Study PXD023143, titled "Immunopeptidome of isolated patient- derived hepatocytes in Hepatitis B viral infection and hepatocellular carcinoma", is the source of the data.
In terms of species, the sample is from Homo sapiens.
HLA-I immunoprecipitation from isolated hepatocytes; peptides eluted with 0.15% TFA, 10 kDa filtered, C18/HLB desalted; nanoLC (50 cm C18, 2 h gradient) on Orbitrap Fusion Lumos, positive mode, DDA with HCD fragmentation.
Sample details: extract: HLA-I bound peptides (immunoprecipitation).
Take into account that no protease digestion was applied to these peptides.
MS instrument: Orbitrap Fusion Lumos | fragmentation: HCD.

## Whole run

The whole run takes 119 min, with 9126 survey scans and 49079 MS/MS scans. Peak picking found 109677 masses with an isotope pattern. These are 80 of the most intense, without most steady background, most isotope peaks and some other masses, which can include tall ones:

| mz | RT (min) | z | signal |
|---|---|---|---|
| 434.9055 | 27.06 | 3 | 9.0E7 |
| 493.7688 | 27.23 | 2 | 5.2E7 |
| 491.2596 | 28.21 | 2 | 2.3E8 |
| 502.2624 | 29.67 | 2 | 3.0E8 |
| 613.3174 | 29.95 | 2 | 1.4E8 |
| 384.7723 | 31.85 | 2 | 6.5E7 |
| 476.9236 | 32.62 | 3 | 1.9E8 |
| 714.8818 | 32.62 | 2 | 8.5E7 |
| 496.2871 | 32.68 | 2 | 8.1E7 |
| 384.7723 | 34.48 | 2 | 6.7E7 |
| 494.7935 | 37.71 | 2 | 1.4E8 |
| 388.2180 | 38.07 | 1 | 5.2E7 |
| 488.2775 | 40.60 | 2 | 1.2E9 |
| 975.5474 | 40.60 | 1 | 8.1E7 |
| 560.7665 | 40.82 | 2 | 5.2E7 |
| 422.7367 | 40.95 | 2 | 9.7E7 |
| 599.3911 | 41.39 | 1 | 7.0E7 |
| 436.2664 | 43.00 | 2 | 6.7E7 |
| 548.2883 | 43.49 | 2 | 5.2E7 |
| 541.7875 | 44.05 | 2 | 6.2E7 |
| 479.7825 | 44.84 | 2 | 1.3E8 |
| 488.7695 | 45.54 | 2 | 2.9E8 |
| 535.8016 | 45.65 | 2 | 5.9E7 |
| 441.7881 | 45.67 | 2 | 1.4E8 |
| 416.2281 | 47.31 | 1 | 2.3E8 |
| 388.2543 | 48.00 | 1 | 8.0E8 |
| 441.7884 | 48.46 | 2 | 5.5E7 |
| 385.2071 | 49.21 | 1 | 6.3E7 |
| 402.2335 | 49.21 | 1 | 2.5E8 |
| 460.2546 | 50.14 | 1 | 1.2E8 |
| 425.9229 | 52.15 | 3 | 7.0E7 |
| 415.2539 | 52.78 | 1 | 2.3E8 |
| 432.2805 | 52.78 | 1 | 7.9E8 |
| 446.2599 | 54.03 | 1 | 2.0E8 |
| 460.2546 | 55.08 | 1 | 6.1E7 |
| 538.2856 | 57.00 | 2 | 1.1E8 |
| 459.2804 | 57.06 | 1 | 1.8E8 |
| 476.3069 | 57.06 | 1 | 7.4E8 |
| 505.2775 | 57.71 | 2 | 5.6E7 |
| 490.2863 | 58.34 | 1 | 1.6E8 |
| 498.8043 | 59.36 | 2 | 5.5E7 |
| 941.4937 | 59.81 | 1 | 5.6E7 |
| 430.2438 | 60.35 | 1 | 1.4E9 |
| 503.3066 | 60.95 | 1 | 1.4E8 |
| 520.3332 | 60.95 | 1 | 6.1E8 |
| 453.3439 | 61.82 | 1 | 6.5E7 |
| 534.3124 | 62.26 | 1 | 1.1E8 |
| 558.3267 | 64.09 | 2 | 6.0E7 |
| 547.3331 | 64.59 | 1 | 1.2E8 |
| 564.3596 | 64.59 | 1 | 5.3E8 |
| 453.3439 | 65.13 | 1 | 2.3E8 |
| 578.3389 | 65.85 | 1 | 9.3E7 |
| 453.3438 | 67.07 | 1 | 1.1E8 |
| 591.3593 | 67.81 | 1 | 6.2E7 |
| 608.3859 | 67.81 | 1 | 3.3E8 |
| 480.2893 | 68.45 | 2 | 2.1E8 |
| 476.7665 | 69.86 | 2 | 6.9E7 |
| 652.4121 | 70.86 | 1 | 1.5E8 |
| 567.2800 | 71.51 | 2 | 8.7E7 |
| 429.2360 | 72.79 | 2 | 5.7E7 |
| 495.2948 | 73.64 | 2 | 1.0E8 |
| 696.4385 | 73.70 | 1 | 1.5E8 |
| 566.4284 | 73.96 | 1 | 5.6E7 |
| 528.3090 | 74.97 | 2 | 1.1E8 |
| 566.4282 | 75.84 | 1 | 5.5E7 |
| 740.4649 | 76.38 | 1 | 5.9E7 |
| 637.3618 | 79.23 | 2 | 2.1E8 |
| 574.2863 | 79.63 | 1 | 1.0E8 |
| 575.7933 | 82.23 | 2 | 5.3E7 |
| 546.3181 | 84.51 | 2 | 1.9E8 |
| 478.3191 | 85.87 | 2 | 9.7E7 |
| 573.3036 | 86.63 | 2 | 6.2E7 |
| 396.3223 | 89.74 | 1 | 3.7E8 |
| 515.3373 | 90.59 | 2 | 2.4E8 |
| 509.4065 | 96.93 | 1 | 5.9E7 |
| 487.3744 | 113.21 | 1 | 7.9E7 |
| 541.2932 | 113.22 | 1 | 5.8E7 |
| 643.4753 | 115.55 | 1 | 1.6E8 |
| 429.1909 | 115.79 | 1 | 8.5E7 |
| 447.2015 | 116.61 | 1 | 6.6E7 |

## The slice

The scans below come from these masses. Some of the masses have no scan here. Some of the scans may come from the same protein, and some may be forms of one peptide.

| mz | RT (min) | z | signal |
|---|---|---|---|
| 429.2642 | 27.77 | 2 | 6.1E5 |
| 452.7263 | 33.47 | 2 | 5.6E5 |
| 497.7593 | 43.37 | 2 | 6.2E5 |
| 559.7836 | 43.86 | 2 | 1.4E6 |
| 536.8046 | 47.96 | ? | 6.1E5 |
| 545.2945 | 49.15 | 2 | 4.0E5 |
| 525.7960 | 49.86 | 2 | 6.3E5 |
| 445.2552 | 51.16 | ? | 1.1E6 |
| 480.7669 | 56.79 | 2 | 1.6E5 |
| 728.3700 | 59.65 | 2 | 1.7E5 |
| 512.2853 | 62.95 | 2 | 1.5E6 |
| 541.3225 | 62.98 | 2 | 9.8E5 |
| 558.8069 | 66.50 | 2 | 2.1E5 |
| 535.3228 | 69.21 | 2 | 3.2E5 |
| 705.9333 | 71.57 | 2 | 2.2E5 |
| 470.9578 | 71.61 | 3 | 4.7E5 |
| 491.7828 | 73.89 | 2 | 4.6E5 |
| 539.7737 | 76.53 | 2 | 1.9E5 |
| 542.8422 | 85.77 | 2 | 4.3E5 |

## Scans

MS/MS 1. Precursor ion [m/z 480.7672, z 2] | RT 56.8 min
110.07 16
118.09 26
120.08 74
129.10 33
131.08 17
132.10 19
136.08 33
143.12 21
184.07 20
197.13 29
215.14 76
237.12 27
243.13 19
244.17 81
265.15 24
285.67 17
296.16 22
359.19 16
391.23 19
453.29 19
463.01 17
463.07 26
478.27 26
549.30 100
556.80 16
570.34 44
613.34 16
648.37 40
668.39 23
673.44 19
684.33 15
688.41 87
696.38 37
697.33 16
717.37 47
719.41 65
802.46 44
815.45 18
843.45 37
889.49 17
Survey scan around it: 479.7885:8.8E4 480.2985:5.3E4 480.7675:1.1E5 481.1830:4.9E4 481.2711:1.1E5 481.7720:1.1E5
Annotation: 118.09 (y1); 120.08 (F immonium); 131.08 (a2); 265.15 (y2); 668.39 (a7); 688.41 (y6); 696.38 (b7); 802.46 (y7); 815.45 (a8); 843.45 (b8); 889.49 (y8)
Best match: ASNPRGLFV (very high, 99%)
Source protein: Interferon regulatory factor 9 (IRF9, Q00978)
Probably mixed in: ELAVASFPK (2+, m/z 481.27): 243.13 (b2); 244.17 (y2); 391.23 (y3); 478.27 (y4); 549.30 (y5); 648.37 (y6); 719.41 (y7)

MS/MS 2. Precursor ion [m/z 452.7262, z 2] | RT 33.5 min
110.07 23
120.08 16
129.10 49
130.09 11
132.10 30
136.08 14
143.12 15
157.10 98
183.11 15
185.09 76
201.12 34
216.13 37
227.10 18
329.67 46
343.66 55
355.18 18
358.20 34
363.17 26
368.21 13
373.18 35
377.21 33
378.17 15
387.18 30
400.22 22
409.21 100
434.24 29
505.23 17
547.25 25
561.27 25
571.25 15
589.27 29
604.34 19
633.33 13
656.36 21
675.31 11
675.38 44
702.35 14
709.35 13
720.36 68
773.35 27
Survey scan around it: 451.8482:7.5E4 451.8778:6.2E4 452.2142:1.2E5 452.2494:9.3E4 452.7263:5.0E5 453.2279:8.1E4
Annotation: 132.10 (y1); 157.10 (a2); 185.09 (b2); 216.13 (int(SK)); 227.10 (int(PE)); 358.20 (y3); 363.17 (int(SKM[+15.9949])); 377.21 (y7-CH4SO++); 378.17 (b7-H2O++); 387.18 (b7++); 400.22 (b4); 409.21 (y7++); 505.23 (y4); 547.25 (b5); 633.33 (y5); 656.36 (y6-CH4SO); 702.35 (y6-H2O); 709.35 (b7-CH4SO); 720.36 (y6); 773.35 (b7)
Best match: SPSKM[+15.9949]PEI (very high, 99%)
Source protein: Homocysteine-responsive endoplasmic reticulum-resident ubiquitin-like domain member 1 protein (HERPUD1, Q15011)

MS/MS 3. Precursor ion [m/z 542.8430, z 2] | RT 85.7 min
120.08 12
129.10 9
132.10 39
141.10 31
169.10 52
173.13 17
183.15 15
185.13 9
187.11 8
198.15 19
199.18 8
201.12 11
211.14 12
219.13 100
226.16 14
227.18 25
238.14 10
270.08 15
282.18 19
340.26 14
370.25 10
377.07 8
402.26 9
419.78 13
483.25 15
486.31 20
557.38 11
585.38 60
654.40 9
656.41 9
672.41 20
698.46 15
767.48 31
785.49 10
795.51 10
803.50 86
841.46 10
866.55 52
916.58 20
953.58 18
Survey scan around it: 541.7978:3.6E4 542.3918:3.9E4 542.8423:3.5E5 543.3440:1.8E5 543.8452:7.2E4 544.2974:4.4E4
Annotation: 120.08 (F immonium); 132.10 (y1); 141.10 (a2); 169.10 (b2); 183.15 (int(PL-CO)); 187.11 (int(VS)); 201.12 (y2-H2O); 211.14 (int(PL)); 219.13 (y2); 226.16 (int(PK)); 282.18 (b3); 402.26 (y7++); 486.31 (int(LPKF)); 585.38 (int(PKFLV)); 654.40 (b6); 672.41 (int(PKFLVS)); 767.48 (b7); 785.49 (y7-H2O); 803.50 (y7); 866.55 (b8); 916.58 (y8); 953.58 (b9)
Best match: APLPKFLVSL (very high, 99%)
Source protein: Apolipoprotein F (APOF, Q13790)

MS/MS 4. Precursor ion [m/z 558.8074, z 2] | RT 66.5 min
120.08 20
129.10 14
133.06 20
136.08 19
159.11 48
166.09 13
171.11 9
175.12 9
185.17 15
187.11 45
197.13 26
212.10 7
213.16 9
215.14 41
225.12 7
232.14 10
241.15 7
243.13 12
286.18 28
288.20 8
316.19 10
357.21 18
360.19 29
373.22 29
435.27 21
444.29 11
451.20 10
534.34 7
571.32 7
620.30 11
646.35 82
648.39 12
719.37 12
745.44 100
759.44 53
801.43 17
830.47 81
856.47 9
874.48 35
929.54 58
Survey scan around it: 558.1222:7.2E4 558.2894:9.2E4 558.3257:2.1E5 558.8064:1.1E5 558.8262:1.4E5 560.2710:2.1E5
Annotation: 120.08 (F immonium); 175.12 (y1); 215.14 (a2); 225.12 (b2-H2O); 243.13 (b2); 288.20 (y2); 373.22 (y6++); 435.27 (y3); 534.34 (y4); 648.39 (y5); 745.44 (y6); 856.47 (y7-H2O); 874.48 (y7)
Best match: EIEPNVFLR (very high, 99%)
Source protein: Golgi-specific brefeldin A-resistance guanine nucleotide exchange factor 1 (GBF1, Q92538)

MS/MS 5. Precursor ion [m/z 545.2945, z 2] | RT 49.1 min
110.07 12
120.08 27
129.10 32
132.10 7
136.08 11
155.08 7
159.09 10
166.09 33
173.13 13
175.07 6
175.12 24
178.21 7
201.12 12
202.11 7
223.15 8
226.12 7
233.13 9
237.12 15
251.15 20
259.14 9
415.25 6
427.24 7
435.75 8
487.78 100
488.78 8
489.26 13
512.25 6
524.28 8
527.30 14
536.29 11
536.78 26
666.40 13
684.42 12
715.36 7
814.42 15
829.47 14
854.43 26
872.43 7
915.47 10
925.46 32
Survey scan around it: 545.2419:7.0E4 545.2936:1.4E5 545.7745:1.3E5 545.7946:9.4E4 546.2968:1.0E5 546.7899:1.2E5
Annotation: -
Best match: no confident match

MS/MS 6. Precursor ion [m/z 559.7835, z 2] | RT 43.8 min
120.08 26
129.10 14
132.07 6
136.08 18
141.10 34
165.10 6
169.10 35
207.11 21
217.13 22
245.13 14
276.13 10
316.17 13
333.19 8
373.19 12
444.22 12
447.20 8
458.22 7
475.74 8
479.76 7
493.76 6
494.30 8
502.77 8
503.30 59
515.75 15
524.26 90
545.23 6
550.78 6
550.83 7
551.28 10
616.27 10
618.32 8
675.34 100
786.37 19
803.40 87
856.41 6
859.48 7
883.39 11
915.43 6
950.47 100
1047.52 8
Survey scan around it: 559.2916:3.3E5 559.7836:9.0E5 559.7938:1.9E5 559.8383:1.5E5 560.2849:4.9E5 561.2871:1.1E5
Annotation: 120.08 (F immonium); 141.10 (a2); 169.10 (b2); 217.13 (int(PF-CO)); 245.13 (int(PF)); 276.13 (int(FQ)); 316.17 (b3); 373.19 (int(PFQ)); 444.22 (b4); 475.74 (y8++); 503.30 (y4); 515.75 (y9-NH3++); 524.26 (y9++); 545.23 (int(PFQGD)); 550.78 (parent-H2O++); 616.27 (b6); 618.32 (y5); 675.34 (y6); 786.37 (y7-NH3); 803.40 (y7); 950.47 (y8); 1047.52 (y9)
Best match: APFQGDQRSL (very high, 99%)
Source protein: Interferon regulatory factor 9 (IRF9, Q00978)

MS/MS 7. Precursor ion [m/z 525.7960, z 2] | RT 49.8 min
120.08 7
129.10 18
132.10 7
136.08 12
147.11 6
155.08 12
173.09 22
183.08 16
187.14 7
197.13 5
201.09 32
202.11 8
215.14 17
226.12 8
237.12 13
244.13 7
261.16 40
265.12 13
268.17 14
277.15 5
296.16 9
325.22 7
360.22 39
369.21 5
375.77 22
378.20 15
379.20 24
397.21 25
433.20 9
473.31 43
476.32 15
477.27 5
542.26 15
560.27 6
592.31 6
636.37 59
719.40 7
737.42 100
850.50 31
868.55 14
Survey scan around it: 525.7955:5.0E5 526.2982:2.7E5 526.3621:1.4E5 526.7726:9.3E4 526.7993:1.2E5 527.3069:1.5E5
Annotation: 129.10 (y1-H2O); 136.08 (Y immonium); 147.11 (y1); 173.09 (a2); 183.08 (b2-H2O); 187.14 (int(IT-CO)); 197.13 (int(IT-H2O)); 201.09 (b2); 215.14 (int(IT)); 237.12 (int(TY-CO)); 244.13 (y2-NH3); 261.16 (y2); 265.12 (int(TY)); 277.15 (int(YI)); 296.16 (b3-H2O); 360.22 (y3); 369.21 (y6++); 378.20 (int(ITY)); 397.21 (b4-H2O); 473.31 (y4); 477.27 (int(TYIV)); 560.27 (b5-H2O); 636.37 (y5); 737.42 (y6); 850.50 (y7)
Best match: EAITYIVNK (very high, 99%)
Source protein: Long-chain-fatty-acid--CoA ligase 1 (ACSL1, P33121)

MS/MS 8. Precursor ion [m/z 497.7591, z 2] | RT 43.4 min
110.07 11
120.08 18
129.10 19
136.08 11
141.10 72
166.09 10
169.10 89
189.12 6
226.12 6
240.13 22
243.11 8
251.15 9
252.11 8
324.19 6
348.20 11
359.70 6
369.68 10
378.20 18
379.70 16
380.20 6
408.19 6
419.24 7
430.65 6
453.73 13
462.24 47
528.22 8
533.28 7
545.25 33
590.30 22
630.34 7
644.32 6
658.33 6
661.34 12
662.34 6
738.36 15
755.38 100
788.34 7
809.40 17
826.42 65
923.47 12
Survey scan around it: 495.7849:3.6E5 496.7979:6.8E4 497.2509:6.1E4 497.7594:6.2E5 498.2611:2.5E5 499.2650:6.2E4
Annotation: 110.07 (H immonium); 120.08 (F immonium); 141.10 (a2); 166.09 (y1); 169.10 (b2); 240.13 (b3); 243.11 (int(NQ)); 251.15 (int(IH)); 252.11 (int(HN)); 348.20 (int(PIH)); 369.68 (y6-NH3++); 378.20 (y6++); 408.19 (y3); 419.24 (int(APIH)); 453.73 (y8-NH3++); 462.24 (y8++); 528.22 (y4-NH3); 545.25 (y4); 590.30 (int(PIHNQ)); 630.34 (int(PAPIHN)); 658.33 (y5); 738.36 (y6-NH3); 755.38 (y6); 809.40 (y7-NH3); 826.42 (y7); 923.47 (y8)
Best match: APAPIHNQF (very high, 99%)
Source protein: Homocysteine-responsive endoplasmic reticulum-resident ubiquitin-like domain member 1 protein (HERPUD1, Q15011)

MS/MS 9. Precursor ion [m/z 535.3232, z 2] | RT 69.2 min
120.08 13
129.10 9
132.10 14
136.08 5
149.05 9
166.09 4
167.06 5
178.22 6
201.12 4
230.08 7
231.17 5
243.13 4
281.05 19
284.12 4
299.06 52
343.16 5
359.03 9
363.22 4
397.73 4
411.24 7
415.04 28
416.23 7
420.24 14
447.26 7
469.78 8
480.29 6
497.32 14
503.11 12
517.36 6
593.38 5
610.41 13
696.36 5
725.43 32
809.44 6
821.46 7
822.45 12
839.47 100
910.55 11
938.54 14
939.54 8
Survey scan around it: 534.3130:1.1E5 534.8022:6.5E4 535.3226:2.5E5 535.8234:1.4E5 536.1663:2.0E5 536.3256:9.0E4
Annotation: 132.10 (y1); 230.08 (int(DN)); 231.17 (y2); 343.16 (int(LDN)); 363.22 (b6++); 411.24 (b7-H2O++); 420.24 (b7++); 469.78 (b8++); 480.29 (b4-NH3); 497.32 (b4); 593.38 (b5-NH3); 610.41 (b5); 725.43 (b6); 821.46 (b7-H2O); 822.45 (b7-NH3); 839.47 (b7); 910.55 (a8); 938.54 (b8)
Best match: QRVLLDNVL (very high, 99%)
Source protein: Prolyl 3-hydroxylase 2 (P3H2, Q8IVL5)

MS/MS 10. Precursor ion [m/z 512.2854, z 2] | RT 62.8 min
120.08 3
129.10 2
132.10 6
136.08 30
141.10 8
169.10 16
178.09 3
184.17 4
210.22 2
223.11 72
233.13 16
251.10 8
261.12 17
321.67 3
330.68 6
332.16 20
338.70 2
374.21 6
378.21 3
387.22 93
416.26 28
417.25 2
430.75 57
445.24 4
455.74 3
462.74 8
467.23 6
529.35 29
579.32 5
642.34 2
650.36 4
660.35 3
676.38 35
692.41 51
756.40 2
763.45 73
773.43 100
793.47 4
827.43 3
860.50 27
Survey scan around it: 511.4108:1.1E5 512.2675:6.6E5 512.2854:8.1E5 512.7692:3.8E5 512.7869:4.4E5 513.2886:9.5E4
Annotation: 132.10 (y1); 136.08 (Y immonium); 141.10 (int(PA-CO)); 169.10 (int(PA)); 233.13 (a2); 261.12 (b2); 332.16 (b3); 416.26 (y4); 430.75 (y8++); 445.24 (int(PAYL)); 529.35 (y5); 692.41 (y6); 763.45 (y7); 860.50 (y8)
Best match: YPAYLGARL (very high, 99%)
Source protein: V-type proton ATPase catalytic subunit A (ATP6V1A, P38606)

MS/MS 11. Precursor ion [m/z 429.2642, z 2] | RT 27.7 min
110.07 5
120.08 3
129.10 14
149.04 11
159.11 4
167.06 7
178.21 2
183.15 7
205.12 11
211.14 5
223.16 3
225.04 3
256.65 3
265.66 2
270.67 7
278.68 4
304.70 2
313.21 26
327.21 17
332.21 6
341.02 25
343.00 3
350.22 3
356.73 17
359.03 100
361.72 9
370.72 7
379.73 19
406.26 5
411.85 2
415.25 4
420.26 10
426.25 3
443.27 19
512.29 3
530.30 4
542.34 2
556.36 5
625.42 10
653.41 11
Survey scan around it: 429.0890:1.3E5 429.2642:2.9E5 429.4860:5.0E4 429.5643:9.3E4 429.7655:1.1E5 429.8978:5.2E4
Annotation: 205.12 (y2); 270.67 (b5++); 327.21 (b6++); 361.72 (b7-H2O++); 370.72 (b7++); 415.25 (y4); 420.26 (parent-H2O++); 426.25 (b4-NH3); 443.27 (b4); 625.42 (a6); 653.41 (b6)
Best match: RTGKPLSV (high, 90%)
Source protein: V-type proton ATPase catalytic subunit A (ATP6V1A, P38606)

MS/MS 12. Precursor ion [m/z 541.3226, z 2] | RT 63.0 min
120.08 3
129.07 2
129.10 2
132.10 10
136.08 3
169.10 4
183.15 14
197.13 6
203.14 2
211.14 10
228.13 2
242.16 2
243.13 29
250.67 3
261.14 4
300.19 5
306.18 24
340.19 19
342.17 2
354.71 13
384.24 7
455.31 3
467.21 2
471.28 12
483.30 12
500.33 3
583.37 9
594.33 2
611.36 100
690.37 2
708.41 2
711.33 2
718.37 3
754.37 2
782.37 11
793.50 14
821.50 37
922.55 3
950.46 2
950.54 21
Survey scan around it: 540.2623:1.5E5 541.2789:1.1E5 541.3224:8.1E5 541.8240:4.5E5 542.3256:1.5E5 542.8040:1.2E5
Annotation: 132.10 (y1); 183.15 (int(PL-CO)); 211.14 (int(PL)); 228.13 (int(VQ)); 242.16 (b4++); 243.13 (y2-H2O); 261.14 (y2); 306.18 (b5++); 340.19 (int(PLE)); 354.71 (b6++); 384.24 (b3); 455.31 (a4); 471.28 (y4); 483.30 (b4); 583.37 (a5); 594.33 (b5-NH3); 611.36 (b5); 708.41 (b6); 793.50 (a7); 821.50 (b7); 922.55 (a8); 950.54 (b8)
Best match: RVQVQPLEL (very high, 99%)
Source protein: Interferon-induced 35 kDa protein (IFI35, P80217)

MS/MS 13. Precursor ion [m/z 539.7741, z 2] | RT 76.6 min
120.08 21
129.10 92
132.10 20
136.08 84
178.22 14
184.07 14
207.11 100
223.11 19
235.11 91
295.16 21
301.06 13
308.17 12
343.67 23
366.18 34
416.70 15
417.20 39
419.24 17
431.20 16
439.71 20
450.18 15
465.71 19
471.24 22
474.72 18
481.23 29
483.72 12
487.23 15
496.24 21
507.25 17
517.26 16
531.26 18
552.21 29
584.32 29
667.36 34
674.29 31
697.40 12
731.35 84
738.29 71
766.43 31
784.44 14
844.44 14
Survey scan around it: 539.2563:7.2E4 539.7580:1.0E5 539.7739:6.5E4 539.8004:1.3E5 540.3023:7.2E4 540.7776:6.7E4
Annotation: 120.08 (F immonium); 207.11 (a2); 235.11 (b2); 366.18 (y6++); 419.24 (int(PLAH)); 450.18 (y3); 531.26 (parent-NH3++); 667.36 (y6-CH4SO); 731.35 (y6); 766.43 (b7); 844.44 (y7)
Best match: SFLPLAHM[+15.9949]F (very high, 99%)
Source protein: Long-chain-fatty-acid--CoA ligase 1 (ACSL1, P33121) (or a close relative)

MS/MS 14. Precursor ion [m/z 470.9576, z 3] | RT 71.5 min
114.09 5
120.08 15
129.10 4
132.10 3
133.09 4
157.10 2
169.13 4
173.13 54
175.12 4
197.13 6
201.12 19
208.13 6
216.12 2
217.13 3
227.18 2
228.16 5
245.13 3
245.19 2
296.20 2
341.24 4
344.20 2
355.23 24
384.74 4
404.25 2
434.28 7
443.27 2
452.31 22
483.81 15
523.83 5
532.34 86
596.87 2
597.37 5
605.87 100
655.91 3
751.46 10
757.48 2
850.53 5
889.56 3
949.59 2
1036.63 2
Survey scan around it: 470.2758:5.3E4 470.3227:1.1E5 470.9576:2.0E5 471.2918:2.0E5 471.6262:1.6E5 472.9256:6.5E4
Annotation: 120.08 (F immonium); 169.13 (int(PV-CO)); 173.13 (a2); 175.12 (y1); 197.13 (int(PV)); 201.12 (b2); 217.13 (int(FP-CO)); 227.18 (int(LL)); 245.13 (int(FP)); 296.20 (int(PVV)); 344.20 (int(VFP)); 355.23 (y9+++); 384.74 (y6++); 404.25 (y10+++); 434.28 (y7++); 443.27 (int(VFPV)); 483.81 (y8++); 523.83 (y9-NH3++); 532.34 (y9++); 597.37 (y10-NH3++); 605.87 (y10++); 751.46 (y6-NH3); 850.53 (y7-NH3); 949.59 (y8-NH3)
Best match: TVFPVVPRLLNR (very high, 99%)
Source protein: Long-chain-fatty-acid--CoA ligase 1 (ACSL1, P33121)

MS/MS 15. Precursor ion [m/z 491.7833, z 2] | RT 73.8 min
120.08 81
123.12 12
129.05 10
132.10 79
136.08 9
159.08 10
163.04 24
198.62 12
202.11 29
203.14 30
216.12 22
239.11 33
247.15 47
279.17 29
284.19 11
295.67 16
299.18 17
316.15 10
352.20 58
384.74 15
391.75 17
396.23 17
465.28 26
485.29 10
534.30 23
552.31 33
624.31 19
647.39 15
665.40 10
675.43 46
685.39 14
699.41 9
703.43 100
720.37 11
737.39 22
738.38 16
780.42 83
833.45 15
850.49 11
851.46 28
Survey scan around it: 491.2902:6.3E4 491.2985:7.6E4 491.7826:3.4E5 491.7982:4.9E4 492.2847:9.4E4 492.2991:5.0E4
Annotation: 132.10 (y1); 203.14 (y2); 239.11 (b2); 316.15 (int(SLD)); 352.20 (b3); 465.28 (b4); 534.30 (b5-H2O); 552.31 (b5); 647.39 (b6-H2O); 665.40 (b6); 780.42 (b7); 833.45 (b8-H2O); 851.46 (b8)
Best match: THLLSLDAL (very high, 99%)
Source protein: Golgi-specific brefeldin A-resistance guanine nucleotide exchange factor 1 (GBF1, Q92538)

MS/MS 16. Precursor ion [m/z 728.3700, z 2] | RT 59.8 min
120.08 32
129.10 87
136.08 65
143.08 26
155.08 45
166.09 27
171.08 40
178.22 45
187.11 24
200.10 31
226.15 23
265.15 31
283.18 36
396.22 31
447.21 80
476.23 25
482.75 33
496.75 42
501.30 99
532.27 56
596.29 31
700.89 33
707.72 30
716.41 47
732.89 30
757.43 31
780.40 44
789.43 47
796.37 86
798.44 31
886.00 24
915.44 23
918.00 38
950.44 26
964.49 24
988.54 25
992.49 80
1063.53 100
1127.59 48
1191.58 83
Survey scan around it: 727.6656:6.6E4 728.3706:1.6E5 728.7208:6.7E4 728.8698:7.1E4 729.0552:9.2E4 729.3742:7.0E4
Annotation: 120.08 (F immonium); 136.08 (Y immonium); 166.09 (y1); 200.10 (int(AQ)); 265.15 (y2); 396.22 (int(PVAQ)); 447.21 (b7++); 496.75 (b8++); 532.27 (b9++); 596.29 (b10++); 796.37 (b6); 964.49 (a8); 992.49 (b8); 1063.53 (b9); 1127.59 (b10-CH4SO); 1191.58 (b10)
Best match: IYM[+15.9949]RSEPVAQVF (very high, 99%)
Source protein: Long-chain-fatty-acid--CoA ligase 1 (ACSL1, P33121)

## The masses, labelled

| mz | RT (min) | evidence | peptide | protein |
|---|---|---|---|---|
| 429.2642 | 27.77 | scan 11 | RTGKPLSV | ATP6V1A |
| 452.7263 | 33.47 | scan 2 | SPSKM[+15.9949]PEI | HERPUD1 |
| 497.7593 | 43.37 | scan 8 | APAPIHNQF | HERPUD1 |
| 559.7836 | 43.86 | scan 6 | APFQGDQRSL | IRF9 |
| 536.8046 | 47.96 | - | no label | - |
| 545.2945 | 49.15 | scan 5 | no label | - |
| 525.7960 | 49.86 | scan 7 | EAITYIVNK | ACSL1 |
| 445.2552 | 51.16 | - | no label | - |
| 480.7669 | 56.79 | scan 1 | ASNPRGLFV | IRF9 |
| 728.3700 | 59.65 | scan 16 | IYM[+15.9949]RSEPVAQVF | ACSL1 |
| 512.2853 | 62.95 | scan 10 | YPAYLGARL | ATP6V1A |
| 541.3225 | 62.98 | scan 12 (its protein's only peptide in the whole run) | RVQVQPLEL | IFI35 (rests on one peptide) |
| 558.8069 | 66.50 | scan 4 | EIEPNVFLR | GBF1 |
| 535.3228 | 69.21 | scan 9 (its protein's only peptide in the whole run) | QRVLLDNVL | P3H2 (rests on one peptide) |
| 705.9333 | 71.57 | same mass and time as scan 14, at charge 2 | TVFPVVPRLLNR | ACSL1 |
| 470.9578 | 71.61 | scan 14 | TVFPVVPRLLNR | ACSL1 |
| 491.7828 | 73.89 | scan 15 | THLLSLDAL | GBF1 |
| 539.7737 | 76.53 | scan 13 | SFLPLAHM[+15.9949]F | ACSL1 (or a close relative) |
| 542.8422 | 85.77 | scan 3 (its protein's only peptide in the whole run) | APLPKFLVSL | APOF (rests on one peptide) |

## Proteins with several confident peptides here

- Scans 1 and 6: 2 peptides of Interferon regulatory factor 9 (IRF9, Q00978). These scans cover residues 199-208 and 282-290 of its 393 residues.
- Scans 2 and 8: 2 peptides of Homocysteine-responsive endoplasmic reticulum-resident ubiquitin-like domain member 1 protein (HERPUD1, Q15011). These scans cover residues 90-97 and 211-219 of its 391 residues.
- Scans 4 and 15: 2 peptides of Golgi-specific brefeldin A-resistance guanine nucleotide exchange factor 1 (GBF1, Q92538). These scans cover residues 58-66 and 574-582 of its 1860 residues.
- Scans 7, 13, 14 and 16: 4 peptides of Long-chain-fatty-acid--CoA ligase 1 (ACSL1, P33121). These scans cover residues 184-192, 318-326, 361-372 and 576-587 of its 698 residues. 1 of the peptides could also come from a close relative.
- Scans 10 and 11: 2 peptides of V-type proton ATPase catalytic subunit A (ATP6V1A, P38606). These scans cover residues 81-88 and 374-382 of its 617 residues.